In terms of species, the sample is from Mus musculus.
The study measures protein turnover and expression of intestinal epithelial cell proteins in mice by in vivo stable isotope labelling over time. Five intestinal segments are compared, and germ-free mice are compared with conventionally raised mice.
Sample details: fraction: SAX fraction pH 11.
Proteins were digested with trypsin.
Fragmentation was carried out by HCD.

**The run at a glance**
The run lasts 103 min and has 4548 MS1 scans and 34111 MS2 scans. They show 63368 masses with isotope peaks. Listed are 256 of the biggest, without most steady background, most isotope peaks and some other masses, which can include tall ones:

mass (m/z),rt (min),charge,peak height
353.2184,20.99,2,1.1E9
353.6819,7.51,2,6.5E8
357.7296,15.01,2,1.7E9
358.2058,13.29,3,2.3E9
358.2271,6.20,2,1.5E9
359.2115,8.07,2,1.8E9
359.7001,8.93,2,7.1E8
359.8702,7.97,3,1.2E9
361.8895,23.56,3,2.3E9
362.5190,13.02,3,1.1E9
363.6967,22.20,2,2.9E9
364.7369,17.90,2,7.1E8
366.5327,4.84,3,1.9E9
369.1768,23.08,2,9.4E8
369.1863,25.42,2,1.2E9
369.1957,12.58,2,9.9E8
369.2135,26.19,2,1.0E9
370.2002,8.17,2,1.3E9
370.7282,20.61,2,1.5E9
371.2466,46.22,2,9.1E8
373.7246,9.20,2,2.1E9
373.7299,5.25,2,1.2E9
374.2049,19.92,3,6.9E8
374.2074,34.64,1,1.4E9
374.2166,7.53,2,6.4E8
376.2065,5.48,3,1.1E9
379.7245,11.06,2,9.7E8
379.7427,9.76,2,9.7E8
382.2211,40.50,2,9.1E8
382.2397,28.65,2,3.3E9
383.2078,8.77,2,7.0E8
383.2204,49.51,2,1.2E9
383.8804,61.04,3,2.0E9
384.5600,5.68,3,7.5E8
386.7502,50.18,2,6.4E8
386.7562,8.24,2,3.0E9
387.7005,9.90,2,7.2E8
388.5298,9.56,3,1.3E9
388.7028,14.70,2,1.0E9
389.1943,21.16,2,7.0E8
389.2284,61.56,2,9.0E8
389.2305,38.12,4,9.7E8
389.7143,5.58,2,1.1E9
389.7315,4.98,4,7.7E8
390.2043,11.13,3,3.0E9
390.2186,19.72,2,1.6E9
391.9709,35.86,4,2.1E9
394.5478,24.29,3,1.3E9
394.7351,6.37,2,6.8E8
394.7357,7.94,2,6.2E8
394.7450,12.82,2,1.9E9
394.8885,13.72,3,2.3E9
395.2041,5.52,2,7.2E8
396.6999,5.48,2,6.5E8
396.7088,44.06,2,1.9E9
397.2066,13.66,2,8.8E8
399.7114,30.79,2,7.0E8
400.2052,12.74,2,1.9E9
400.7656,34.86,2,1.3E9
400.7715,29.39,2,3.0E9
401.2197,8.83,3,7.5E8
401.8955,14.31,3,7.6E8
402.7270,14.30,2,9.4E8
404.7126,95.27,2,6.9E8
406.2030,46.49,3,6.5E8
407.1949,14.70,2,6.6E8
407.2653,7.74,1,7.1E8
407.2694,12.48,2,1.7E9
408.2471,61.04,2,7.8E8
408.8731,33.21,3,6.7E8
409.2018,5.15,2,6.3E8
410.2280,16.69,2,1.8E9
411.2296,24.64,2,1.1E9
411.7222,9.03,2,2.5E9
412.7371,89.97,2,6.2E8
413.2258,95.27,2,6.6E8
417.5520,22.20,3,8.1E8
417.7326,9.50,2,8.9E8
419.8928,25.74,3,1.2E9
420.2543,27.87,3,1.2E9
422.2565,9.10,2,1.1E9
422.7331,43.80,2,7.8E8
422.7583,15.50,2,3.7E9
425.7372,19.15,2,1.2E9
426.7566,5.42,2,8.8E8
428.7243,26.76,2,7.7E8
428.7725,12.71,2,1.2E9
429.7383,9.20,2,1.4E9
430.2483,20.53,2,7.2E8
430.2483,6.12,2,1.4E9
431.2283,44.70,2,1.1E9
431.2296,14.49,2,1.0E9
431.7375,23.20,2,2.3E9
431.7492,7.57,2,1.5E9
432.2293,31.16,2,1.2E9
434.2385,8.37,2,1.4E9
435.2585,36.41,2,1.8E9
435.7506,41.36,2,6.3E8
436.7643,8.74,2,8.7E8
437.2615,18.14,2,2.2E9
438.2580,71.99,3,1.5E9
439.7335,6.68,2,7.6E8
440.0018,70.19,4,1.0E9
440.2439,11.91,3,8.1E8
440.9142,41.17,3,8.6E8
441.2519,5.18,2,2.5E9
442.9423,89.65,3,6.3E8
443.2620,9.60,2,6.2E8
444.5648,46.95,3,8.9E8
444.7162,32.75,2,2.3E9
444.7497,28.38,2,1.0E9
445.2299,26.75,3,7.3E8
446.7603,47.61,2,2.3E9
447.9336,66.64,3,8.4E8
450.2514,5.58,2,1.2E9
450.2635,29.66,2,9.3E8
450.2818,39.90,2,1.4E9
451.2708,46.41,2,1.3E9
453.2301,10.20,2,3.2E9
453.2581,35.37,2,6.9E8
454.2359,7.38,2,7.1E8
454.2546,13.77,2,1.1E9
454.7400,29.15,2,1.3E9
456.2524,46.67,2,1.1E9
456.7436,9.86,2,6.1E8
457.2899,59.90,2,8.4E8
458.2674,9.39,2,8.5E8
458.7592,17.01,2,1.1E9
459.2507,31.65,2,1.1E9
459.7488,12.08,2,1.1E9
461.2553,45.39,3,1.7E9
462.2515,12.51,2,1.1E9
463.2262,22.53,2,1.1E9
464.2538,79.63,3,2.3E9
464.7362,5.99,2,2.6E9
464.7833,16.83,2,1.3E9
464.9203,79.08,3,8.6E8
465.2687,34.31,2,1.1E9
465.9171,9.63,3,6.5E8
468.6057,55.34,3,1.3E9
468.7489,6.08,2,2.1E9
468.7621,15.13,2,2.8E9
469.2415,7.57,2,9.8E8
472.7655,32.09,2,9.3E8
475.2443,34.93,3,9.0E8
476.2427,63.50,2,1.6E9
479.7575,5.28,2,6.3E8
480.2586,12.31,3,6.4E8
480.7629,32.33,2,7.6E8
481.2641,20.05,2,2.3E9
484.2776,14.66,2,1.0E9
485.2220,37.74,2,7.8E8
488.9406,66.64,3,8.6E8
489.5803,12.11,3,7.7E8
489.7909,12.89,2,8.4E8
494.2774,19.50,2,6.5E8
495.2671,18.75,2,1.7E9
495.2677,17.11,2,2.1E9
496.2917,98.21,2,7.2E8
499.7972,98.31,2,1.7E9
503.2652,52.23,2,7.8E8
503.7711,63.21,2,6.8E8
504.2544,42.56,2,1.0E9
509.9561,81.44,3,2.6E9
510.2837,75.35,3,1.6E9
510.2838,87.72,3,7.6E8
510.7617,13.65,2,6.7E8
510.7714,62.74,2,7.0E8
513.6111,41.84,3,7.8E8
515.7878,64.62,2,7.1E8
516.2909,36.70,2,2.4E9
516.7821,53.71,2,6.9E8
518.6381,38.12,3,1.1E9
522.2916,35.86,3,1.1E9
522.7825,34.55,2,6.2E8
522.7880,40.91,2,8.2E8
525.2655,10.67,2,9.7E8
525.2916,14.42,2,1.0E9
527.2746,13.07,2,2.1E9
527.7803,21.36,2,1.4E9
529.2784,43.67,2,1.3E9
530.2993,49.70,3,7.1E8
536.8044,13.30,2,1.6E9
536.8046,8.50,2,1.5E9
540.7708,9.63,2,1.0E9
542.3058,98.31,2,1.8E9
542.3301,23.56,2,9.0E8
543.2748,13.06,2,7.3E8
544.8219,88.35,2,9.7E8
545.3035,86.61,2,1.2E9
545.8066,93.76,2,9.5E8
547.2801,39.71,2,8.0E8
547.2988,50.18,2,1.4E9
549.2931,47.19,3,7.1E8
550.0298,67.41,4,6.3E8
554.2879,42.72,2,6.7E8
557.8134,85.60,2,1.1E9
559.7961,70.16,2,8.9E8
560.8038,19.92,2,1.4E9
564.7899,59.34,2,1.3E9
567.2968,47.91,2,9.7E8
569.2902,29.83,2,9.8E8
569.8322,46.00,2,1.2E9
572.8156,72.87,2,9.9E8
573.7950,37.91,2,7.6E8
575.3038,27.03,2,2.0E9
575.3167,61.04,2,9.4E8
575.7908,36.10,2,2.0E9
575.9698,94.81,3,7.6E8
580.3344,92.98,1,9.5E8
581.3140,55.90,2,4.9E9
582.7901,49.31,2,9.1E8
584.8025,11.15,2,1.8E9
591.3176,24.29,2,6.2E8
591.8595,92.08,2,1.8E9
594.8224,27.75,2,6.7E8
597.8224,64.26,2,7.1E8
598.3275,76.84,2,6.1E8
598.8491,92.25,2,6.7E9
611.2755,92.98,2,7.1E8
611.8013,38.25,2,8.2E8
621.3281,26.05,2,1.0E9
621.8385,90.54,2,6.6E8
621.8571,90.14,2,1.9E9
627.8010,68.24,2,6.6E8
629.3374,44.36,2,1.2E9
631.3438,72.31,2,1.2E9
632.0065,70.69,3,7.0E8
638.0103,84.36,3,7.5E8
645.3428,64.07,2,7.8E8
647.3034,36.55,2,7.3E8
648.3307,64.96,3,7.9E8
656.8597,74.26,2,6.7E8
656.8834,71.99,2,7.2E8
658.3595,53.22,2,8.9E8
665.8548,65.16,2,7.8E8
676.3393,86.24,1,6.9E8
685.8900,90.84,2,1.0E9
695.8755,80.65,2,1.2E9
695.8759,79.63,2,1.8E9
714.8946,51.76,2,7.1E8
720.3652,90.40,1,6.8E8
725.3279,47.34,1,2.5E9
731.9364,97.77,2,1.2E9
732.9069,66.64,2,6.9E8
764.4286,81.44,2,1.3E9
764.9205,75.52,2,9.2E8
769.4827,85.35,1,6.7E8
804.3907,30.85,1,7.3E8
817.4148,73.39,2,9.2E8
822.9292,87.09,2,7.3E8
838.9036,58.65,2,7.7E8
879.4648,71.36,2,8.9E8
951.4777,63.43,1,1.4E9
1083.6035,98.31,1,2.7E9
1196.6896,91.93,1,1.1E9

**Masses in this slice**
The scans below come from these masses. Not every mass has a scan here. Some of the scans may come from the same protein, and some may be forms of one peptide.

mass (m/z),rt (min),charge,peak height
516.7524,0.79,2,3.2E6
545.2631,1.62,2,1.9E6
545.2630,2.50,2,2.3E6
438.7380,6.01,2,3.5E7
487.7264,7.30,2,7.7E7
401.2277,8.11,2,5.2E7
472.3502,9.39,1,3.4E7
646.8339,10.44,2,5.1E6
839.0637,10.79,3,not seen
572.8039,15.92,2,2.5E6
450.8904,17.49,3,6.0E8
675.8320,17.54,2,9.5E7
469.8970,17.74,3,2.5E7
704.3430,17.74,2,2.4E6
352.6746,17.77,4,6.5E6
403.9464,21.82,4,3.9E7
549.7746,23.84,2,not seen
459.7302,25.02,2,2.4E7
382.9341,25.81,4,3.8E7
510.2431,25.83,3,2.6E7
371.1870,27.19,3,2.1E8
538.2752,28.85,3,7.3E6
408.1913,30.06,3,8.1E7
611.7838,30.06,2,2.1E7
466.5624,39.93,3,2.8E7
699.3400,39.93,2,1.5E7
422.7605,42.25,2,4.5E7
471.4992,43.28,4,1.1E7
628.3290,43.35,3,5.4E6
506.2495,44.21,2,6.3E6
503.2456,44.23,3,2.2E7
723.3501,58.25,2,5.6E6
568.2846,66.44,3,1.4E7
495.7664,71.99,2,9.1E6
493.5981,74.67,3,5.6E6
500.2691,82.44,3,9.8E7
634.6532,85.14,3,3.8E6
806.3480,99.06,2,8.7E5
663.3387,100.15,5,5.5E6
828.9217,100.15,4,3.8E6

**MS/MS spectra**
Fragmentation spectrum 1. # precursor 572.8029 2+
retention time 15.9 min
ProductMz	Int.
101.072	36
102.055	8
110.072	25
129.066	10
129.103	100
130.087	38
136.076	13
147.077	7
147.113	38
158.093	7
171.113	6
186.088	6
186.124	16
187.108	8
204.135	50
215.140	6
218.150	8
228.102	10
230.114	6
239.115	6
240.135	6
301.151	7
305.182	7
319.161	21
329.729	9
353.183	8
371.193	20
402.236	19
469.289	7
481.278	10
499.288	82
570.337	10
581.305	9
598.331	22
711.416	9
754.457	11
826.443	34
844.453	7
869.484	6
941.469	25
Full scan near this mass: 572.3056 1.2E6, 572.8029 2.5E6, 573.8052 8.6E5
Peak assignments:
101.072  imm(Q)
102.055  imm(E)
129.103  y1-H2O
130.087  y1-NH3
147.113  y1
186.124  y2-H2O
187.108  y2-NH3
204.135  y2
301.151  y3-H2O
319.161  y3
353.183  internal QEL-H2O
371.193  internal QEL
469.289  b4
570.337  a5
581.305  b5-NH3
598.331  b5
711.416  b6
826.443  b7
941.469  b8
Peptide call: RLAQELDDGK (very high)
Source protein: Phosphoacetylglucosamine mutase (Pgm3, Q9CYR6)

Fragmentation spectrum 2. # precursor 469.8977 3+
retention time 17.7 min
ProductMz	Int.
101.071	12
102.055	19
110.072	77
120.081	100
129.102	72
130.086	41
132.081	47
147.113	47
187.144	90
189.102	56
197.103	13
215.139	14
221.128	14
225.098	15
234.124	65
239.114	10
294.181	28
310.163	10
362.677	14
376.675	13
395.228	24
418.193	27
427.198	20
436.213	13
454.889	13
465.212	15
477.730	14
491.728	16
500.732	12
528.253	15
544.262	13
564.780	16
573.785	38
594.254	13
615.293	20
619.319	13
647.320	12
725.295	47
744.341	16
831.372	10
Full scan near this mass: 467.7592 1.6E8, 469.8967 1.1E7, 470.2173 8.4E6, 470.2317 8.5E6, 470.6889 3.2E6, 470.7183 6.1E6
Peak assignments:
102.055  imm(E)
110.072  imm(H)
120.081  imm(F)
129.102  y1-H2O
130.086  y1-NH3
147.113  y1
197.103  internal SH-CO
225.098  internal SH
234.124  a2
239.114  internal HT
294.181  y2
310.163  y5 2+
395.228  y3
564.780  y11-H2O 2+
573.785  y11 2+
619.319  y5
647.320  y12 2+
Peptide call: [Carbamidomethyl]-GFGRGGAESHTFK (high)
Source protein: Cysteine-rich protein 1 (Crip1, P63254)

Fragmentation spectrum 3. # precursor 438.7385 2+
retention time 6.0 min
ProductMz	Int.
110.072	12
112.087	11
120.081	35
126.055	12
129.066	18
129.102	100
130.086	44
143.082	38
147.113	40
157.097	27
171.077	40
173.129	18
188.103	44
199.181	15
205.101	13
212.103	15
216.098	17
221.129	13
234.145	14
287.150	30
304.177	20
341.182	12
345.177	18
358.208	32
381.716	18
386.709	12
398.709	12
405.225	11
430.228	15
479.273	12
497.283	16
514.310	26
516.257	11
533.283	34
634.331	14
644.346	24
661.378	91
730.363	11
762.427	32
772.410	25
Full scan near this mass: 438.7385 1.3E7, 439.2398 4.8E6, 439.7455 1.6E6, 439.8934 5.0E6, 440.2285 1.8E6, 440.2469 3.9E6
Peak assignments:
112.087  imm(R-NH3)
120.081  imm(F)
129.102  y1-H2O
130.086  y1-NH3
147.113  y1
188.103  a2
212.103  internal PN
216.098  b2
304.177  internal FR
341.182  y3-NH3
358.208  y3
381.716  y6 2+
405.225  internal TFR
430.228  precursor-NH3 2+
497.283  y4-NH3
514.310  y4
644.346  y5-NH3
661.378  y5
730.363  b6
762.427  y6
Peptide call: NTFRPNK (very high)
Source protein: E3 ubiquitin-protein ligase TRIM31 (Trim31, Q8R0K2)

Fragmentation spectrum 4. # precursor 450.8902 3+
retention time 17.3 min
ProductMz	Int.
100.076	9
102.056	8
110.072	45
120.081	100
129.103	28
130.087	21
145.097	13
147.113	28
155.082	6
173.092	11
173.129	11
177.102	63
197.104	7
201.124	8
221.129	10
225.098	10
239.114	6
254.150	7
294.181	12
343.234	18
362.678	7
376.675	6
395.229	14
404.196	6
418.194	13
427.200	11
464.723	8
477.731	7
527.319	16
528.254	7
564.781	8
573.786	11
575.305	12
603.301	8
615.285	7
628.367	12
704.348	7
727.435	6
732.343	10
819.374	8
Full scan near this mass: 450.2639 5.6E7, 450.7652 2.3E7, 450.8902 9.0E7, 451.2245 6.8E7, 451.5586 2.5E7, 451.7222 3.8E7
Relative to scan 2, the neutral mass is about 57.02 Da lighter. Shared peaks include that scan's y1, y2, y3 and y11 2+.
Peak assignments:
102.056  imm(E)
110.072  imm(H)
120.081  imm(F)
129.103  y1-H2O
130.087  y1-NH3
147.113  y1
177.102  a2
197.104  internal SH-CO
225.098  internal SH
239.114  internal HT
294.181  y2
395.229  y3
564.781  y11-H2O 2+
573.786  y11 2+
575.305  a7
603.301  b7
704.348  a8
732.343  b8
819.374  b9
Peptide call: GFGRGGAESHTFK (very high)
Source protein: Cysteine-rich protein 1 (Crip1, P63254)

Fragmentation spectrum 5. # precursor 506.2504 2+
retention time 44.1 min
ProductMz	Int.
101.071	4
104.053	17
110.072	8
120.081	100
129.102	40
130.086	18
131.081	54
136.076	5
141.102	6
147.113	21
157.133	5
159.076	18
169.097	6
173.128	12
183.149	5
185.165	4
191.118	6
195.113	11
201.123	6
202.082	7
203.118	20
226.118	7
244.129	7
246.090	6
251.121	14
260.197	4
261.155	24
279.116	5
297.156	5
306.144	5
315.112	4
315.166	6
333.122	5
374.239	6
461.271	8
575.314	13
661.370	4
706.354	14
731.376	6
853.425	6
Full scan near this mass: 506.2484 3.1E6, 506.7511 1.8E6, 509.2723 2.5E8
Peak assignments:
104.053  imm(M)
120.081  imm(F)
129.102  y1-H2O
130.086  y1-NH3
131.081  a2
147.113  y1
159.076  b2
173.128  internal SL-CO
201.123  internal SL
202.082  internal NS
244.129  y2-NH3
246.090  internal MN
251.121  internal FM-CO
261.155  y2
279.116  internal FM
297.156  internal NSL-H2O
306.144  b3
315.112  internal MNS-H2O
315.166  internal NSL
333.122  internal MNS
374.239  y3
461.271  y4
575.314  y5
706.354  y6
853.425  y7
Peptide call: SAFMNSLNK (very high)
Source protein: E3 ubiquitin-protein ligase TRIM31 (Trim31, Q8R0K2)

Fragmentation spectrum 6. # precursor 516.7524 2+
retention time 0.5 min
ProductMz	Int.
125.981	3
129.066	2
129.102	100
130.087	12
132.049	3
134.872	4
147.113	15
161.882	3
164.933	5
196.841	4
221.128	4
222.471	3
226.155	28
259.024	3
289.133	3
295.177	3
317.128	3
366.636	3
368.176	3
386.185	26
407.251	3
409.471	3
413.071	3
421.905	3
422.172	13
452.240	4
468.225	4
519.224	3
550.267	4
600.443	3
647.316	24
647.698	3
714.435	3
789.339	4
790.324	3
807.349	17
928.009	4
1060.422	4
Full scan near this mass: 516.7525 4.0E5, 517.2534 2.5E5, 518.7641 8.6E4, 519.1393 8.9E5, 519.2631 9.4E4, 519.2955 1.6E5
Peak assignments:
129.102  y1-H2O
130.087  y1-NH3
147.113  y1
226.155  b2
289.133  internal KC[Carbamidomethyl]
368.176  b3-H2O
386.185  b3
422.172  y3
468.225  y7 2+
550.267  y4
647.316  y5
789.339  y6-H2O
790.324  y6-NH3
807.349  y6
Peptide call: PKC[Carbamidomethyl]PKC[Carbamidomethyl]DK (very high)
Source protein: Cysteine-rich protein 1 (Crip1, P63254)

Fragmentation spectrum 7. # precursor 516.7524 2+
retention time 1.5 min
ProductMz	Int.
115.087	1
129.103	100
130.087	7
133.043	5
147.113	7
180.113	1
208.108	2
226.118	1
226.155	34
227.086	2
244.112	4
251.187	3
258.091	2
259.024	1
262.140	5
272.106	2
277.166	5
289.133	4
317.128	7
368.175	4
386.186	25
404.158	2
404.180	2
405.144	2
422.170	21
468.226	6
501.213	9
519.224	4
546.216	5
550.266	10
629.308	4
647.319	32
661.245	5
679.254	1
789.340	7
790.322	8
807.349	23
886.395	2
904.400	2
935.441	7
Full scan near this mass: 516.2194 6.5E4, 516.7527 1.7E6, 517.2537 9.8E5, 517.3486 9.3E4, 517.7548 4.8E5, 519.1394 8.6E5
Same precursor as scan 6. The peaks in common include that scan's b2, b3, y1, y3, y4, y5, y6 and y7 2+.
Peak assignments:
129.103  y1-H2O
130.087  y1-NH3
133.043  imm(C(cam))
147.113  y1
226.155  b2
258.091  internal C[Carbamidomethyl]P
262.140  y2
289.133  internal KC[Carbamidomethyl]
368.175  b3-H2O
386.186  b3
404.158  y3-H2O
404.180  y6 2+
405.144  y3-NH3
422.170  y3
468.226  y7 2+
501.213  internal PKC[Carbamidomethyl]D
546.216  internal C[Carbamidomethyl]PKC[Carbamidomethyl]
550.266  y4
629.308  y5-H2O
647.319  y5
789.340  y6-H2O
790.322  y6-NH3
807.349  y6
886.395  b7
935.441  y7
Peptide call: PKC[Carbamidomethyl]PKC[Carbamidomethyl]DK (very high)
Source protein: Cysteine-rich protein 1 (Crip1, P63254)

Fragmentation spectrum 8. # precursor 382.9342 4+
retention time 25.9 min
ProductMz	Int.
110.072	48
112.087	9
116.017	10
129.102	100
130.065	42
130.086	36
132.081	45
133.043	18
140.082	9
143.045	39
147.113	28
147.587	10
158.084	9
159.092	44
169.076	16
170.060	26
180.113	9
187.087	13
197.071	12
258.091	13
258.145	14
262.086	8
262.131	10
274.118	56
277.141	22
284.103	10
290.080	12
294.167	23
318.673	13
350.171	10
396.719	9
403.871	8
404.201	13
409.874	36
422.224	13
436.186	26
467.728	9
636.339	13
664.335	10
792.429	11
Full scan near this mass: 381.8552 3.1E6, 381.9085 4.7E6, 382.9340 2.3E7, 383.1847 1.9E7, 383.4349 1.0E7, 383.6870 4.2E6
Peak assignments:
110.072  imm(H)
112.087  imm(R-NH3)
129.102  y1-H2O
130.086  y1-NH3
133.043  imm(C(cam))
147.113  y1
159.092  imm(W)
258.145  y2-H2O
274.118  a2
284.103  b2-H2O
409.874  y9 3+
436.186  y3
467.728  y7 2+
Peptide call: DWHRPC[Carbamidomethyl]LKC[Carbamidomethyl]EK (high)
Source protein: Cysteine-rich protein 1 (Crip1, P63254)

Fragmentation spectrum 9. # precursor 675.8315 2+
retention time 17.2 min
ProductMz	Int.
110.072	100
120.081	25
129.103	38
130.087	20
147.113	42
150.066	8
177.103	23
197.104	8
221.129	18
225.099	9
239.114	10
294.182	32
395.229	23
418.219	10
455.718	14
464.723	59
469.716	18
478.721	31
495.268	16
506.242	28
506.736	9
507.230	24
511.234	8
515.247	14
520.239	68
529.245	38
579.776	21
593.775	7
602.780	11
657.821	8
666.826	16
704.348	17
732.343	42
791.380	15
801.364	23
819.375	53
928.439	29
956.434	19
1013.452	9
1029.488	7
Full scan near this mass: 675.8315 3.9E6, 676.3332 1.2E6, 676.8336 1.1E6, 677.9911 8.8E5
The same neutral mass as scan 4, in a different charge state and at about the same time. The peaks in common include that scan's b8, b9, y1, y2 and y3.
Peak assignments:
110.072  imm(H)
120.081  imm(F)
129.103  y1-H2O
130.087  y1-NH3
147.113  y1
177.103  a2
197.104  internal SH-CO
225.099  internal SH
239.114  internal HT
294.182  y2
395.229  y3
418.219  b4
469.716  b10-H2O 2+
478.721  b10 2+
520.239  b11-H2O 2+
529.245  b11 2+
593.775  b12-H2O 2+
602.780  b12 2+
666.826  precursor-H2O 2+
704.348  a8
732.343  b8
791.380  a9
801.364  b9-H2O
819.375  b9
928.439  a10
956.434  b10
Peptide call: GFGRGGAESHTFK (very high)
Source protein: Cysteine-rich protein 1 (Crip1, P63254)

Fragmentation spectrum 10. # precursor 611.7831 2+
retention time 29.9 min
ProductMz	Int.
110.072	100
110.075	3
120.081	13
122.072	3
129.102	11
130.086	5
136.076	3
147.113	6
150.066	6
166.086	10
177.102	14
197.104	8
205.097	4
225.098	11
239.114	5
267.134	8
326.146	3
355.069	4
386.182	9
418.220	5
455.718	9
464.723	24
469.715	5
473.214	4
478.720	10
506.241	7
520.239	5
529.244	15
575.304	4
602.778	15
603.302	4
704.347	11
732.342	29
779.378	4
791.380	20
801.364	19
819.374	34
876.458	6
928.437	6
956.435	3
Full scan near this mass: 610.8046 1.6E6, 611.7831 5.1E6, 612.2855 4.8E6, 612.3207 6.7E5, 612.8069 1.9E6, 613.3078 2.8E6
Compared with scan 9, this peptide measures about 128.10 Da lighter. The peaks in common include scan 9's b4, b8, b9, b10, b10 2+ and b11 2+. Moved by the same mass: that scan's y2 to 166.086 (y1 here), y3 to 267.134 (y2 here).
Peak assignments:
110.072  imm(H)
120.081  imm(F)
166.086  y1
177.102  a2
197.104  internal SH-CO
205.097  b2
225.098  internal SH
239.114  internal HT
267.134  y2
326.146  internal SHT
386.182  y3-H2O
418.220  b4
469.715  b10-H2O 2+
473.214  y4-H2O
478.720  b10 2+
520.239  b11-H2O 2+
529.244  b11 2+
575.304  a7
602.778  precursor-H2O 2+
603.302  b7
704.347  a8
732.342  b8
791.380  a9
801.364  b9-H2O
819.374  b9
928.437  a10
956.435  b10
Peptide call: GFGRGGAESHTF (very high)
Source protein: Cysteine-rich protein 1 (Crip1, P63254)

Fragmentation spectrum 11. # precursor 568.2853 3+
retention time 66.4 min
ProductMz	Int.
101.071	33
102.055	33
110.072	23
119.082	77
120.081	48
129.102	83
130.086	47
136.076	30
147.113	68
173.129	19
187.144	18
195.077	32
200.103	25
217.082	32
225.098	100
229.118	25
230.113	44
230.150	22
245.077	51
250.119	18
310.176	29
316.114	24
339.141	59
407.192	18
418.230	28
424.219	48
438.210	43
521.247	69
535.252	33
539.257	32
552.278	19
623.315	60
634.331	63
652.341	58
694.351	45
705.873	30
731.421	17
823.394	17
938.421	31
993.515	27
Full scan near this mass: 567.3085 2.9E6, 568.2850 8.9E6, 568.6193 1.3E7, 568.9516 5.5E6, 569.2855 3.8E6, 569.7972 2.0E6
Peak assignments:
101.071  imm(Q)
102.055  imm(E)
110.072  imm(H)
129.102  y1-H2O
130.086  y1-NH3
136.076  imm(Y)
147.113  y1
200.103  internal AQ
217.082  internal DE-CO
225.098  b2
229.118  internal ID
245.077  internal DE
310.176  y2
316.114  internal DEA
339.141  b3
407.192  y3-NH3
424.219  y3
438.210  b4
521.247  b5-H2O
535.252  y4-NH3
539.257  b5
552.278  y4
623.315  y5
634.331  b6-H2O
652.341  b6
694.351  y6
823.394  y7
938.421  y8
Peptide call: SHNVTLIDEAAQNYK (very high)
Source protein: E3 ubiquitin-protein ligase TRIM31 (Trim31, Q8R0K2)

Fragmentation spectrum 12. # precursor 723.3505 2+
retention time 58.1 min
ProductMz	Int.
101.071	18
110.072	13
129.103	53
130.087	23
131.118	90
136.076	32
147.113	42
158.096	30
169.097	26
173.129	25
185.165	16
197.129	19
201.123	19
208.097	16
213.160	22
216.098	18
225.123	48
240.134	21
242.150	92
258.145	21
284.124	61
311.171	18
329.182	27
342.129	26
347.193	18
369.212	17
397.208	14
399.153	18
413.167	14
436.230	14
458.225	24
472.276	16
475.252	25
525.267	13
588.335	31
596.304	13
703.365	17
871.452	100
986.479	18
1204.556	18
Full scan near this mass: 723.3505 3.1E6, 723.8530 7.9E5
Peak assignments:
101.071  imm(Q)
129.103  y1-H2O
130.087  y1-NH3
147.113  y1
169.097  internal PA
216.098  internal QS
225.123  b2-NH3
242.150  b2
258.145  y2-H2O
284.124  internal DPA
311.171  b3-H2O
329.182  b3
347.193  y3
397.208  internal PADI
399.153  internal DPAD
436.230  y8 2+
458.225  y4-NH3
475.252  y4
525.267  internal PADIQ
588.335  y5
596.304  internal PADIQA
703.365  y6
871.452  y8
986.479  y9
1204.556  y11
Peptide call: IQSMDPADIQAEK (very high)
Source protein: E3 ubiquitin-protein ligase TRIM31 (Trim31, Q8R0K2)

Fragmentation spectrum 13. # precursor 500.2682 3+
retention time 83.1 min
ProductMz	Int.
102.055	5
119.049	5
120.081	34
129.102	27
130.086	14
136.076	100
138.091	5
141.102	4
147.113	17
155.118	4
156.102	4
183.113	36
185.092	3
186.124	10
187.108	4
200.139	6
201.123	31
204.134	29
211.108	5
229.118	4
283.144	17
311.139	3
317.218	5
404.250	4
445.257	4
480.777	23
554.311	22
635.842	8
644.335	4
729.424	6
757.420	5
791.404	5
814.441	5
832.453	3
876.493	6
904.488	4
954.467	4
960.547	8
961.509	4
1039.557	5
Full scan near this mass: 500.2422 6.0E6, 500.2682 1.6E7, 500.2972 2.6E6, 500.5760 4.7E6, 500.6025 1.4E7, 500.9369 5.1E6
Peak assignments:
102.055  a1
120.081  imm(F)
129.102  y1-H2O
130.086  y1-NH3
136.076  imm(Y)
147.113  y1
186.124  y2-H2O
187.108  y2-NH3
201.123  a2
204.134  y2
211.108  b2-H2O
229.118  b2
283.144  internal YF-CO
311.139  internal YF
317.218  y3
404.250  y4
445.257  y8 2+
480.777  y9 2+
554.311  y10 2+
635.842  y11 2+
960.547  y9
Peptide call: EVYFAERVTSLGK (very high)
Source protein: Cysteine-rich protein 1 (Crip1, P63254)

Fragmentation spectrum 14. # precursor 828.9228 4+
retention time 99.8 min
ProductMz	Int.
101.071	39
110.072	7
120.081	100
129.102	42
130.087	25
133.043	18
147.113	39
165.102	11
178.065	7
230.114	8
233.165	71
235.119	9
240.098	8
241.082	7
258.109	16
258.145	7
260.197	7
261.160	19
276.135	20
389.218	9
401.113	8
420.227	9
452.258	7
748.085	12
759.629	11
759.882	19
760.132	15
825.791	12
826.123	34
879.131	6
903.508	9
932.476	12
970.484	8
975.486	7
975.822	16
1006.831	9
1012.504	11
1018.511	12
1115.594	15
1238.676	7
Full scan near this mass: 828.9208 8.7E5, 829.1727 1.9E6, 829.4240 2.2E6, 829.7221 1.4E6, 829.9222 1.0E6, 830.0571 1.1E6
Peak assignments:
101.071  imm(Q)
110.072  imm(H)
120.081  imm(F)
129.102  y1-H2O
130.087  y1-NH3
133.043  imm(C(cam))
147.113  y1
230.114  internal QE-CO
233.165  a2
235.119  internal PH
240.098  internal QE-H2O
258.109  internal QE
260.197  y2
261.160  b2
276.135  internal FQ
389.218  b3
420.227  y3
452.258  y7 2+
825.791  y22 3+
826.123  y22 3+ isotope
879.131  y23 3+
903.508  y7
932.476  y24 3+
975.486  y25 3+
975.822  y25 3+ isotope
1115.594  y9
Peptide call: LFQEC[Carbamidomethyl]C[Carbamidomethyl]PHSTDRVVLIGGKPDRVVEC[Carbamidomethyl]IK (high)
Source protein: Heterogeneous nuclear ribonucleoprotein K (Hnrnpk, P61979)

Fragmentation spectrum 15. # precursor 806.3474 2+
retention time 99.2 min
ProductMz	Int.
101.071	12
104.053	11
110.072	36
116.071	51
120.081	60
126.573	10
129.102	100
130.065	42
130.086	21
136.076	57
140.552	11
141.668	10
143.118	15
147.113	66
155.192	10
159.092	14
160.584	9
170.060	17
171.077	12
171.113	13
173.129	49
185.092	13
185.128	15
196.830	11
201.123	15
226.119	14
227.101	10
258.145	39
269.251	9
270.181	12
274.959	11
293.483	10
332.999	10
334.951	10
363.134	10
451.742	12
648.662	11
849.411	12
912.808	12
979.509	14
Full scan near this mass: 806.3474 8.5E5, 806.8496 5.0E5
Peak assignments: nothing assigned
Peptide call: not identified

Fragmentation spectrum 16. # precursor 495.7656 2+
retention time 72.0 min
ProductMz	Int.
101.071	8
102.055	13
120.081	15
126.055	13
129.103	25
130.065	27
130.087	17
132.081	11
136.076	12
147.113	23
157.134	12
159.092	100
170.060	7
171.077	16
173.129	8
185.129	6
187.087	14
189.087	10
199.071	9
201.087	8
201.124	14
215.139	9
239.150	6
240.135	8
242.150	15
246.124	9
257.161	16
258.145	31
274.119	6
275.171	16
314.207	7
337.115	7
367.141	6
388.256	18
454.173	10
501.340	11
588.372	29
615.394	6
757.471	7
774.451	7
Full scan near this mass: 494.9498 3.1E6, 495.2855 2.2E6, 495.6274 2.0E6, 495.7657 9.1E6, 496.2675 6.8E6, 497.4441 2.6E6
Peak assignments:
101.071  imm(Q)
102.055  a1
129.103  y1-H2O
130.087  y1-NH3
147.113  y1
159.092  imm(W)
173.129  internal SL-CO
189.087  a2
199.071  b2-H2O
201.124  internal SL
242.150  internal LQ
246.124  internal SW-CO
257.161  y2-H2O
258.145  y2-NH3
274.119  internal SW
275.171  y2
314.207  internal SLL
388.256  y3
501.340  y4
588.372  y5
774.451  y6
Peptide call: ESWSLLQK (very high)
Source protein: E3 ubiquitin-protein ligase TRIM31 (Trim31, Q8R0K2)

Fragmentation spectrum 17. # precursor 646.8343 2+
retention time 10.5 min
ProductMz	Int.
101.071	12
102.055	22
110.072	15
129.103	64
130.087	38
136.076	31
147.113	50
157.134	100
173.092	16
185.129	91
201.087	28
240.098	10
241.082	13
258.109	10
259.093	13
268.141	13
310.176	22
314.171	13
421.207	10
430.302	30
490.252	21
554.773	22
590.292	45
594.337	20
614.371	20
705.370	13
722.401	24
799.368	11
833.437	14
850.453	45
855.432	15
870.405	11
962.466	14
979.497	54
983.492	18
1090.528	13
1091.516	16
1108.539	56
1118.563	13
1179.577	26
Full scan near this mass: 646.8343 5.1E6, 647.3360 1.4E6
Peak assignments:
101.071  imm(Q)
102.055  imm(E)
129.103  y1-H2O
130.087  y1-NH3
136.076  imm(Y)
147.113  y1
157.134  a2
173.092  internal AE-CO
185.129  b2
201.087  internal AE
240.098  internal EQ-H2O
241.082  internal EE-H2O
258.109  internal EQ
259.093  internal EE
310.176  y2
314.171  b3
421.207  y3-NH3
490.252  y7 2+
554.773  y8 2+
590.292  y9 2+
594.337  y4
705.370  y5-NH3
722.401  y5
850.453  y6
855.432  b7
962.466  y7-NH3
979.497  y7
983.492  b8
1090.528  y8-H2O
1091.516  y8-NH3
1108.539  y8
1179.577  y9
Peptide call: LAEEQQRQYK (very high)
Source protein: Nucleolar transcription factor 1 (Ubtf, P25976)

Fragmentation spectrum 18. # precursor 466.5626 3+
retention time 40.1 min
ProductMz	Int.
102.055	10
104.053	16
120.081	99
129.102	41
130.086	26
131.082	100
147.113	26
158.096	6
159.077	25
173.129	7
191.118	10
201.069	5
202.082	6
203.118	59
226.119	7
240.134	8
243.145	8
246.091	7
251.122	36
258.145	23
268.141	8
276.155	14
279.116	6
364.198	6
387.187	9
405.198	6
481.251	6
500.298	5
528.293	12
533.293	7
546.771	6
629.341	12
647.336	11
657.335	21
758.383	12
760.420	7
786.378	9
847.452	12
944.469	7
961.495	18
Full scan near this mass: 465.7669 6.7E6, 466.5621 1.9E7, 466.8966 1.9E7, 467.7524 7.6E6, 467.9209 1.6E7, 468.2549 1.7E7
Relative to scan 5, the neutral mass is about 386.18 Da heavier. The peaks in common include scan 5's b2 and y1. Moved by the same mass: scan 5's y2 to 647.336 (y5 here), y3 to 760.420 (y6 here), y4 to 847.452 (y7 here), y5 to 961.495 (y8 here).
Peak assignments:
102.055  imm(E)
104.053  imm(M)
120.081  imm(F)
129.102  y1-H2O
130.086  y1-NH3
131.082  a2
147.113  y1
159.077  b2
202.082  internal NS
243.145  internal NK
246.091  internal MN
251.122  internal FM-CO
258.145  y2-H2O
276.155  y2
279.116  internal FM
387.187  y3-H2O
405.198  y3
481.251  y8 2+
533.293  y4
546.771  y9 2+
647.336  y5
760.420  y6
847.452  y7
944.469  y8-NH3
961.495  y8
Peptide call: SAFMNSLNKEEK (very high)
Source protein: E3 ubiquitin-protein ligase TRIM31 (Trim31, Q8R0K2)

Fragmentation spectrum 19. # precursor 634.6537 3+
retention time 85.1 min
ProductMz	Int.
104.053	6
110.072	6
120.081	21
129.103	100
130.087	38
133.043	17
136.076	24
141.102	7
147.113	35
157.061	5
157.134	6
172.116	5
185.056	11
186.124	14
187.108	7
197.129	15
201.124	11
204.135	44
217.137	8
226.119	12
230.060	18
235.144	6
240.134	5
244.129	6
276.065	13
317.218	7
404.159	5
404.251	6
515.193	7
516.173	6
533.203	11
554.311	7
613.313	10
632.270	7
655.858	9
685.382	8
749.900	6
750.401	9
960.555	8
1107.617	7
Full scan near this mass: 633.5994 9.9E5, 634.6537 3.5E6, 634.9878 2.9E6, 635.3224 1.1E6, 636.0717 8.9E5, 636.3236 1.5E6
Compared with scan 13, the neutral mass is about 403.16 Da heavier. Shared peaks include that scan's y1, y2, y3, y4, y9 and y10 2+. Moved by the same mass: scan 13's b2 to 632.270 (b5 here).
Peak assignments:
120.081  imm(F)
129.103  y1-H2O
130.087  y1-NH3
133.043  a1
136.076  imm(Y)
147.113  y1
186.124  y2-H2O
187.108  y2-NH3
201.124  internal VT
204.135  y2
244.129  internal DK
276.065  b2
317.218  y3
404.159  b3
404.251  y4
515.193  b4-H2O
516.173  b4-NH3
533.203  b4
554.311  y10 2+
632.270  b5
685.382  y12 2+
749.900  y13 2+
750.401  y13 2+ isotope
960.555  y9
1107.617  y10
Peptide call: C[Carbamidomethyl]DKEVYFAERVTSLGK (very high)
Source protein: Cysteine-rich protein 1 (Crip1, P63254)

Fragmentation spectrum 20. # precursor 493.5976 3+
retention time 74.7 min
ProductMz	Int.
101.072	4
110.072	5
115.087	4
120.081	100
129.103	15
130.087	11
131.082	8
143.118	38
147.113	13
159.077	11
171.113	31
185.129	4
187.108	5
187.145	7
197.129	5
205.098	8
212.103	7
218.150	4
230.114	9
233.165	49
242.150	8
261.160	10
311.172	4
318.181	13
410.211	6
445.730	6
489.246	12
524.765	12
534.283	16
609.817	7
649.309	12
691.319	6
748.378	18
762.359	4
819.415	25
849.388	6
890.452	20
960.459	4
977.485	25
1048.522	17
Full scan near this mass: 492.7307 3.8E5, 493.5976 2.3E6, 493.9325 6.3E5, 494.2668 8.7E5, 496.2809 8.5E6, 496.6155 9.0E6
Peak assignments:
120.081  imm(F)
129.103  y1-H2O
130.087  y1-NH3
131.082  internal AS-CO
143.118  internal GL-CO
147.113  y1
159.077  internal AS
171.113  internal GL
185.129  internal LA
205.098  internal FG
212.103  internal ASA-H2O
218.150  y2
230.114  internal ASA
233.165  a2
242.150  internal GLA
261.160  b2
318.181  b3
410.211  y7 2+
445.730  y8 2+
489.246  y9 2+
524.765  y10 2+
534.283  y4
609.817  y12 2+
649.309  y5
748.378  y6
819.415  y7
890.452  y8
960.459  y9-NH3
977.485  y9
1048.522  y10
Peptide call: LFGLASAAVDRC[Carbamidomethyl]AK (very high)
Source protein: Conserved oligomeric Golgi complex subunit 7 (Cog7, Q3UM29)

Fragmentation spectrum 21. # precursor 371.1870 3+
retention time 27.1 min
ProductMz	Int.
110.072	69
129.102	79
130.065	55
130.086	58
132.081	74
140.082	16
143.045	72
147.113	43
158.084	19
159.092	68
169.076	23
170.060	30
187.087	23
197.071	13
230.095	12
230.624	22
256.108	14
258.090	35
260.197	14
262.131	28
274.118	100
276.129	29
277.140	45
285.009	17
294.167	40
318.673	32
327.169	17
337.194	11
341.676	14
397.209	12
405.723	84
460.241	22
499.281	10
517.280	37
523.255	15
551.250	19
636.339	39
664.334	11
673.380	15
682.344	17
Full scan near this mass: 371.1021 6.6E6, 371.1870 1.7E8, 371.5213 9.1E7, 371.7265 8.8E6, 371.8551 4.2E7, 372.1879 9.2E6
Peak assignments:
110.072  imm(H)
129.102  y1-H2O
130.086  y1-NH3
147.113  y1
159.092  imm(W)
260.197  y2
274.118  a2
337.194  y5 2+
397.209  y6-NH3 2+
405.723  y6 2+
517.280  y4
551.250  internal HRPC[Carbamidomethyl]
673.380  y5
Peptide call: DWHRPC[Carbamidomethyl]LK (very high)
Source protein: Cysteine-rich protein 1 (Crip1, P63254)

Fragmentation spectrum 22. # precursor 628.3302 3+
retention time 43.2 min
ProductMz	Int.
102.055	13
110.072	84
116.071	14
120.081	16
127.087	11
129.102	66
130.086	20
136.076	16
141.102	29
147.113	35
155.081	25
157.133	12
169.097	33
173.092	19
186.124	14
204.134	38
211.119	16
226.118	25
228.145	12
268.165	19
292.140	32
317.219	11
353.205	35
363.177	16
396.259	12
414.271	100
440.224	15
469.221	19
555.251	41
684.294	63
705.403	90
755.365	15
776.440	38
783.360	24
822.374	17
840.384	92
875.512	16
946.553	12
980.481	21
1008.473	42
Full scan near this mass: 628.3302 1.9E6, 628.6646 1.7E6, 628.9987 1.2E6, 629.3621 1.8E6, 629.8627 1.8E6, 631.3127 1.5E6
Peak assignments:
102.055  imm(E)
110.072  imm(H)
127.087  internal GP-CO
129.102  y1-H2O
130.086  y1-NH3
141.102  internal PA-CO
147.113  y1
155.081  internal GP
169.097  internal PA
186.124  y2-H2O
204.134  y2
211.119  b2-NH3
226.118  internal GPA
228.145  b2
268.165  internal PAV
292.140  internal PGH
317.219  y3
353.205  y7 2+
363.177  internal APGH
396.259  y4-H2O
414.271  y4
440.224  b4
469.221  b9 2+
555.251  b5
684.294  b6
705.403  y7
755.365  a7
776.440  y8
783.360  b7
822.374  b8-H2O
840.384  b8
875.512  y9
946.553  y10
980.481  a10
1008.473  b10
Peptide call: ARPDDEVGPAVAPGHPLGK (very high)
Source protein: Choline/ethanolamine transporter FLVCR1 (Flvcr1, B2RXV4)

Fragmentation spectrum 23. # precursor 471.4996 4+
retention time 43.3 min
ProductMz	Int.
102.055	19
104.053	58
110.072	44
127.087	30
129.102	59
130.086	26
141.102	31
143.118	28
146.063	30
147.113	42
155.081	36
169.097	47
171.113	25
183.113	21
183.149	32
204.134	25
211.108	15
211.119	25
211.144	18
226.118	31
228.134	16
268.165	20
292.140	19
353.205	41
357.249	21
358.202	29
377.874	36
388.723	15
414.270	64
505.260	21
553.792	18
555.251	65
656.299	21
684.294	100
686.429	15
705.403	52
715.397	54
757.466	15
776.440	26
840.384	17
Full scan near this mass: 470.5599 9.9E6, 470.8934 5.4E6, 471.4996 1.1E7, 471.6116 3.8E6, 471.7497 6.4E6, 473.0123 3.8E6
Same neutral mass as scan 22, in a different charge state and at about the same time. Recurring here: scan 22's b6, b8, y1, y2, y4, y7, y7 2+ and y8.
Peak assignments:
102.055  imm(E)
110.072  imm(H)
127.087  internal GP-CO
129.102  y1-H2O
130.086  y1-NH3
141.102  internal PA-CO
143.118  internal AV-CO
147.113  y1
155.081  internal GP
169.097  internal PA
171.113  internal AV
183.149  internal PL-CO
204.134  y2
211.119  b2-NH3
211.144  internal PL
226.118  internal GPA
268.165  internal PAV
292.140  internal PGH
353.205  y7 2+
388.723  y8 2+
414.270  y4
555.251  b5
656.299  a6
684.294  b6
705.403  y7
776.440  y8
840.384  b8
Peptide call: ARPDDEVGPAVAPGHPLGK (high)
Source protein: Choline/ethanolamine transporter FLVCR1 (Flvcr1, B2RXV4)

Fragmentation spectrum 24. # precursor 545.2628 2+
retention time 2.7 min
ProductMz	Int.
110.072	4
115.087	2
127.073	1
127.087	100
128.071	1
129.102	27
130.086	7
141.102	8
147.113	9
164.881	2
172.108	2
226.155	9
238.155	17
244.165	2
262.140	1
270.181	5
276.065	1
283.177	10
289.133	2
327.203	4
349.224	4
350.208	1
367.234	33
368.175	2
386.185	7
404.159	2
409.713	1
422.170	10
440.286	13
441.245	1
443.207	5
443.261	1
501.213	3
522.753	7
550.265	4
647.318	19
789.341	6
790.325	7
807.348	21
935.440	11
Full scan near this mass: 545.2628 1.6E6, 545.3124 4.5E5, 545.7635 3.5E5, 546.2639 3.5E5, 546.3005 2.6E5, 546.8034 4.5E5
Compared with scan 6, the neutral mass is about 57.02 Da heavier. Shared peaks include that scan's y1, y3, y4, y5 and y6. Moved by the same mass: that scan's b2 to 283.177, b3 to 443.207.
Peak assignments:
127.087  a1
129.102  y1-H2O
130.086  y1-NH3
147.113  y1
226.155  internal PK
262.140  y2
276.065  internal C[Carbamidomethyl]D
283.177  b2
289.133  internal KC[Carbamidomethyl]
386.185  internal KC[Carbamidomethyl]P
404.159  y3-H2O
422.170  y3
443.207  b3
501.213  internal PKC[Carbamidomethyl]D
550.265  y4
647.318  y5
789.341  y6-H2O
790.325  y6-NH3
807.348  y6
935.440  y7
Peptide call: [Carbamidomethyl]-PKC[Carbamidomethyl]PKC[Carbamidomethyl]DK (moderate)
Source protein: Cysteine-rich protein 1 (Crip1, P63254), if the peptide is right

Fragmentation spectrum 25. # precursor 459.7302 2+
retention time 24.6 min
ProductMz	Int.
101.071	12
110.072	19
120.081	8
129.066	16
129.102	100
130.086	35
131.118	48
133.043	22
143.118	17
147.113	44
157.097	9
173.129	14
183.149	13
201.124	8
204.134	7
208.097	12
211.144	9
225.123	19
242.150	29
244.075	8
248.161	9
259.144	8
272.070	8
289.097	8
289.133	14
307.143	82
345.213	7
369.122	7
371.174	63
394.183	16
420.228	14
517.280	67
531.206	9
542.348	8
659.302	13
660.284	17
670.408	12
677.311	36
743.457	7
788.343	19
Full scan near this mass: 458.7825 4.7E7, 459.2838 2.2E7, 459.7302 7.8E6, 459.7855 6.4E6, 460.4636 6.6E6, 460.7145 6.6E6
Peak assignments:
101.071  imm(Q)
129.102  y1-H2O
130.086  y1-NH3
133.043  imm(C(cam))
147.113  y1
183.149  internal PL-CO
211.144  internal PL
225.123  b2-NH3
242.150  b2
259.144  y4 2+
289.097  internal QC[Carbamidomethyl]
289.133  y2-H2O
307.143  y2
371.174  internal C[Carbamidomethyl]PL
420.228  y3
517.280  y4
531.206  internal C[Carbamidomethyl]PLC[Carbamidomethyl]
660.284  y5-NH3
677.311  y5
788.343  y6-NH3
Peptide call: IQC[Carbamidomethyl]PLC[Carbamidomethyl]K (moderate); alternatively LQC[Carbamidomethyl]PIC[Carbamidomethyl]K (very low)
I/L variants: identical fragment masses.
Source protein: E3 ubiquitin-protein ligase TRIM31 (Trim31, Q8R0K2) (or a close relative)

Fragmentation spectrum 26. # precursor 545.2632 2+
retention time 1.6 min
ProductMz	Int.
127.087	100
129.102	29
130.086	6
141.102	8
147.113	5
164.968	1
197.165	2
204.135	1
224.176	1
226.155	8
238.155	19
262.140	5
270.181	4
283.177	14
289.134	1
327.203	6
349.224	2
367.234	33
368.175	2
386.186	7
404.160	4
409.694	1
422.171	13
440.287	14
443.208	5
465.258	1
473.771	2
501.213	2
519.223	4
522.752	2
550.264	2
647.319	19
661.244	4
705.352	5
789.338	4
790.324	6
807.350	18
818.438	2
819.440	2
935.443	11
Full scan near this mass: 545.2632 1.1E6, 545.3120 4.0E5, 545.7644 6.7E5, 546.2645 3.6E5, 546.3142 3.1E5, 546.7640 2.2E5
Relative to scan 6, the neutral mass is about 57.02 Da heavier. Recurring here: scan 6's y1, y3, y4, y5 and y6. Shifted by that mass: scan 6's b2 to 283.177, b3 to 443.208.
Peak assignments:
127.087  a1
129.102  y1-H2O
130.086  y1-NH3
147.113  y1
226.155  internal PK
262.140  y2
283.177  b2
289.134  internal KC[Carbamidomethyl]
386.186  internal KC[Carbamidomethyl]P
404.160  y3-H2O
422.171  y3
443.208  b3
501.213  internal PKC[Carbamidomethyl]D
550.264  y4
647.319  y5
789.338  y6-H2O
790.324  y6-NH3
807.350  y6
935.443  y7
Peptide call: [Carbamidomethyl]-PKC[Carbamidomethyl]PKC[Carbamidomethyl]DK (moderate)
Source protein: Cysteine-rich protein 1 (Crip1, P63254), if the peptide is right

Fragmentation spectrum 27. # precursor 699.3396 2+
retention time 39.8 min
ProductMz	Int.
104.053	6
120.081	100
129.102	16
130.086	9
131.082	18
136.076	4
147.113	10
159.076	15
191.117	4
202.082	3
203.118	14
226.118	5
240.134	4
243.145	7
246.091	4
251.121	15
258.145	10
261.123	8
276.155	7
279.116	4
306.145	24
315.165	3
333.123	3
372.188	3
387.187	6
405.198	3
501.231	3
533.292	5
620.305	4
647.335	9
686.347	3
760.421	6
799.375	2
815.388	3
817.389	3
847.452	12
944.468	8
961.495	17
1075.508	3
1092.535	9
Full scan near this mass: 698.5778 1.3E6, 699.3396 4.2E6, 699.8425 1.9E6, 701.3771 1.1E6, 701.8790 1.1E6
The same neutral mass as scan 18, at another charge and at about the same time. Recurring here: scan 18's y1, y2, y3, y4, y5, y6, y7 and y8.
Peak assignments:
104.053  imm(M)
120.081  imm(F)
129.102  y1-H2O
130.086  y1-NH3
131.082  a2
147.113  y1
159.076  b2
202.082  internal NS
243.145  internal NK
246.091  internal MN
251.121  internal FM-CO
258.145  y2-H2O
276.155  y2
279.116  internal FM
306.145  b3
315.165  internal NSL
333.123  internal MNS
372.188  internal NKE
387.187  y3-H2O
405.198  y3
501.231  internal NKEE
533.292  y4
620.305  y10 2+
647.335  y5
760.421  y6
847.452  y7
944.468  y8-NH3
961.495  y8
1075.508  y9-NH3
1092.535  y9
Peptide call: SAFMNSLNKEEK (very high)
Source protein: E3 ubiquitin-protein ligase TRIM31 (Trim31, Q8R0K2)

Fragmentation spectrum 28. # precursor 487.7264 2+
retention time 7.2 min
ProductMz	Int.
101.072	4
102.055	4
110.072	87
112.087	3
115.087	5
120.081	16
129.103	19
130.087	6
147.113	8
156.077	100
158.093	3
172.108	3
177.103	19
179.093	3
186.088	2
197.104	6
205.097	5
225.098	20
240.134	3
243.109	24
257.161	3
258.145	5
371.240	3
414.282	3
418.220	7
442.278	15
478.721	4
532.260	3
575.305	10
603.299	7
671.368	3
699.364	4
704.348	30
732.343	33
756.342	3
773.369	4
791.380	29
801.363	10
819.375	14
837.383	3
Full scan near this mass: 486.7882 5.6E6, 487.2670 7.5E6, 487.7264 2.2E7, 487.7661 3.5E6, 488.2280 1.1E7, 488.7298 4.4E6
Compared with scan 10, this peptide measures about 248.11 Da lighter. The peaks in common include scan 10's b2, b4, b7, b8 and b9.
Peak assignments:
102.055  imm(E)
110.072  imm(H)
112.087  imm(R-NH3)
120.081  imm(F)
156.077  y1
177.103  a2
186.088  internal GGA
205.097  b2
225.098  y2-H2O
243.109  y2
418.220  b4
478.721  precursor-H2O 2+
532.260  b6
575.305  a7
603.299  b7
704.348  a8
732.343  b8
791.380  a9
801.363  b9-H2O
819.375  b9
Peptide call: GFGRGGAESH (very high)
Source protein: Cysteine-rich protein 1 (Crip1, P63254)

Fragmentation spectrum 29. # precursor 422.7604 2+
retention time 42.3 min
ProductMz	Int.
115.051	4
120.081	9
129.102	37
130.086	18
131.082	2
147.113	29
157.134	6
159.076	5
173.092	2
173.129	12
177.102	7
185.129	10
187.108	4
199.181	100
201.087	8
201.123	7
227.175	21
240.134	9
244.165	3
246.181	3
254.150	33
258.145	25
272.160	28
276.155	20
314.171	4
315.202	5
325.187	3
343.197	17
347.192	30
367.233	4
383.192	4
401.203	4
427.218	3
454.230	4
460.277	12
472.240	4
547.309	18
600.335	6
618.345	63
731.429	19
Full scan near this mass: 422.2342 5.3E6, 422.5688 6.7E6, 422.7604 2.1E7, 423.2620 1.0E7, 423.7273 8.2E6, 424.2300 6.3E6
Peak assignments:
129.102  y1-H2O
130.086  y1-NH3
131.082  internal AS-CO
147.113  y1
157.134  internal LA-CO
159.076  internal AS
173.092  internal AE-CO
173.129  internal SL-CO
185.129  internal LA
199.181  a2
201.087  internal AE
201.123  internal SL
227.175  b2
254.150  internal LAS-H2O
258.145  y2-H2O
272.160  internal LAS
276.155  y2
314.171  internal LAE
343.197  internal ASLA
347.192  y3
367.233  b4-H2O
401.203  internal SLAE
460.277  y4
547.309  y5
600.335  y6-H2O
618.345  y6
731.429  y7
Peptide call: LLASLAEK (very high)
Source protein: E3 ubiquitin-protein ligase TRIM31 (Trim31, Q8R0K2)

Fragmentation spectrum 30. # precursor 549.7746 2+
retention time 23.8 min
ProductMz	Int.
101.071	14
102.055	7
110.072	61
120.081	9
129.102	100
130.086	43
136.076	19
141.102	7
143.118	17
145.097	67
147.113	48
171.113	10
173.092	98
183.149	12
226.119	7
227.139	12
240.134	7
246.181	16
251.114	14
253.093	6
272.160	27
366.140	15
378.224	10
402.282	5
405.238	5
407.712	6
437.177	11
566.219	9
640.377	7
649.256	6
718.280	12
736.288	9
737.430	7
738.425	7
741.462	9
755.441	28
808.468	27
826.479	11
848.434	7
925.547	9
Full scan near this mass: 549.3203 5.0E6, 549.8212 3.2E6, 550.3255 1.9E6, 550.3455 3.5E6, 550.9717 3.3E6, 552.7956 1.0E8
Peak assignments:
102.055  imm(E)
110.072  imm(H)
129.102  y1-H2O
130.086  y1-NH3
147.113  y1
246.181  y2
251.114  b2
366.140  b3
437.177  b4
566.219  b5
649.256  b6-H2O
736.288  b7-H2O
848.434  y8
Peptide call: [Acetyl]-AHDAETSVVK (very high)
Source protein: Calpain-13 (Capn13, Q3UW68)

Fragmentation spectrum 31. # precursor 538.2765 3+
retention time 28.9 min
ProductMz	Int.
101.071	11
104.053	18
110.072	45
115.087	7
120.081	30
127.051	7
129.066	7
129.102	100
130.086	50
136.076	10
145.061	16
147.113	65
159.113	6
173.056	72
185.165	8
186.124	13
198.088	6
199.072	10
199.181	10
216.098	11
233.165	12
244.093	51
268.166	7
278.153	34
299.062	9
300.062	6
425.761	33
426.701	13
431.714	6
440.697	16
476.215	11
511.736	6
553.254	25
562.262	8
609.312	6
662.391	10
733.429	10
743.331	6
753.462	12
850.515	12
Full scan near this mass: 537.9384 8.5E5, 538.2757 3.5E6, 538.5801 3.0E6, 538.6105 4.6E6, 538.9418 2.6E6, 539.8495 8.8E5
Peak assignments:
101.071  internal GA-CO
104.053  imm(M)
110.072  imm(H)
129.066  internal GA
129.102  y1-H2O
130.086  y1-NH3
145.061  a2
147.113  y1
173.056  b2
186.124  internal GK
216.098  a3
244.093  b3
278.153  y2
440.697  b10 2+
476.215  b11 2+
511.736  b12 2+
553.254  b13-H2O 2+
562.262  b13 2+
662.391  y6
733.429  y7
743.331  b9
Peptide call: DGAAGKADGHAATLVMK (very high)
Source protein: Conserved oligomeric Golgi complex subunit 7 (Cog7, Q3UM29)

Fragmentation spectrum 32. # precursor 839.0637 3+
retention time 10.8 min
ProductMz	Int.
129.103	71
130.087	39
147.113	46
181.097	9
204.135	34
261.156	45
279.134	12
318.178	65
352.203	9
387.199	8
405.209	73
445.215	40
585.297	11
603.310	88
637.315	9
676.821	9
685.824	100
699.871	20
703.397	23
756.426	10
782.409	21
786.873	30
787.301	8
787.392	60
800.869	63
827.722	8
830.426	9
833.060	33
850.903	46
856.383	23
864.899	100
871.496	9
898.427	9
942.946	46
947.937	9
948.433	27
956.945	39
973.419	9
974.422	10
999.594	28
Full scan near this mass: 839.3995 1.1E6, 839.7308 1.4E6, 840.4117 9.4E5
Peak assignments:
129.103  y1-H2O
130.087  y1-NH3
147.113  y1
204.135  y2
261.156  y3
318.178  y4
387.199  y5-H2O
405.209  y5
445.215  b4
585.297  y7-H2O
603.310  y7
676.821  b13-H2O 2+
685.824  b13 2+
787.392  y9
800.869  b15 2+
833.060  precursor-H2O 3+
856.383  b16-NH3 2+
864.899  b16 2+
898.427  y10-NH3
947.937  b18-H2O 2+
948.433  b18-NH3 2+
956.945  b18 2+
Peptide call: RSSNPPARSQSSDTEQPSPTSGGGK (high)
Source protein: Eukaryotic translation initiation factor 4B (Eif4b, Q8BGD9)

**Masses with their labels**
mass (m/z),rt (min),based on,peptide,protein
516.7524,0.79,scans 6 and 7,PKC[Carbamidomethyl]PKC[Carbamidomethyl]DK,Crip1
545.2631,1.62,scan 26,[Carbamidomethyl]-PKC[Carbamidomethyl]PKC[Carbamidomethyl]DK (uncertain),"Crip1, if the peptide is right"
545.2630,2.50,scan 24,[Carbamidomethyl]-PKC[Carbamidomethyl]PKC[Carbamidomethyl]DK (uncertain),"Crip1, if the peptide is right"
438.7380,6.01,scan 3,NTFRPNK,Trim31
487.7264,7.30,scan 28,GFGRGGAESH,Crip1
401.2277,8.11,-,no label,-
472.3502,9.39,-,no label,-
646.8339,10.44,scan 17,LAEEQQRQYK,Ubtf
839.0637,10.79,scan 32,RSSNPPARSQSSDTEQPSPTSGGGK,Eif4b
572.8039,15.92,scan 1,RLAQELDDGK,Pgm3
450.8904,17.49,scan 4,GFGRGGAESHTFK,Crip1
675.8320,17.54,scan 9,GFGRGGAESHTFK,Crip1
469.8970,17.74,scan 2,[Carbamidomethyl]-GFGRGGAESHTFK,Crip1
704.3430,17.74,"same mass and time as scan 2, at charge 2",[Carbamidomethyl]-GFGRGGAESHTFK,Crip1
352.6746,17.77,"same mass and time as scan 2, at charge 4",[Carbamidomethyl]-GFGRGGAESHTFK,Crip1
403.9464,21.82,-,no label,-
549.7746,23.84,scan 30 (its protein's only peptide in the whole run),[Acetyl]-AHDAETSVVK,Capn13 (rests on one peptide)
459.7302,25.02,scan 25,IQC[Carbamidomethyl]PLC[Carbamidomethyl]K (I or L uncertain),Trim31 (or a close relative)
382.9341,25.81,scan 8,DWHRPC[Carbamidomethyl]LKC[Carbamidomethyl]EK,Crip1
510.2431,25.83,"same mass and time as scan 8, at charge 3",DWHRPC[Carbamidomethyl]LKC[Carbamidomethyl]EK,Crip1
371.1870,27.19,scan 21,DWHRPC[Carbamidomethyl]LK,Crip1
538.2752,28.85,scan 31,DGAAGKADGHAATLVMK,Cog7
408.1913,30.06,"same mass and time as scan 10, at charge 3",GFGRGGAESHTF,Crip1
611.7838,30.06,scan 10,GFGRGGAESHTF,Crip1
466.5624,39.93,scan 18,SAFMNSLNKEEK,Trim31
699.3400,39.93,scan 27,SAFMNSLNKEEK,Trim31
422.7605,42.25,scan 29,LLASLAEK,Trim31
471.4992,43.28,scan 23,ARPDDEVGPAVAPGHPLGK,Flvcr1
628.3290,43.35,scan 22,ARPDDEVGPAVAPGHPLGK,Flvcr1
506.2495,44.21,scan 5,SAFMNSLNK,Trim31
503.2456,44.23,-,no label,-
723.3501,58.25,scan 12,IQSMDPADIQAEK,Trim31
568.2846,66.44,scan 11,SHNVTLIDEAAQNYK,Trim31
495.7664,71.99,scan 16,ESWSLLQK,Trim31
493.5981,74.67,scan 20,LFGLASAAVDRC[Carbamidomethyl]AK,Cog7
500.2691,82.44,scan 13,EVYFAERVTSLGK,Crip1
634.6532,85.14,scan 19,C[Carbamidomethyl]DKEVYFAERVTSLGK,Crip1
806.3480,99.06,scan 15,no label,-
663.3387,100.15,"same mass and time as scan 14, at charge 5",LFQEC[Carbamidomethyl]C[Carbamidomethyl]PHSTDRVVLIGGKPDRVVEC[Carbamidomethyl]IK,Hnrnpk
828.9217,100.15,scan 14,LFQEC[Carbamidomethyl]C[Carbamidomethyl]PHSTDRVVLIGGKPDRVVEC[Carbamidomethyl]IK,Hnrnpk

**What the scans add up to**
- Scans 2, 4, 6, 7, 8, 9, 10, 13, 19, 21 and 28: 8 peptides of Cysteine-rich protein 1 (Crip1, P63254). These scans cover residues 2-33 and 65-77 of its 77 residues. Scans 24 and 26 may belong here too.
- Scans 3, 5, 11, 12, 16, 18, 25, 27 and 29: 8 peptides of E3 ubiquitin-protein ligase TRIM31 (Trim31, Q8R0K2). These scans cover residues 50-56, 62-89, 124-138 and 305-324 of its 507 residues. 1 of the peptides could also come from a close relative.
- Scans 20 and 31: 2 peptides of Conserved oligomeric Golgi complex subunit 7 (Cog7, Q3UM29). These scans cover residues 27-43 and 398-411 of its 770 residues.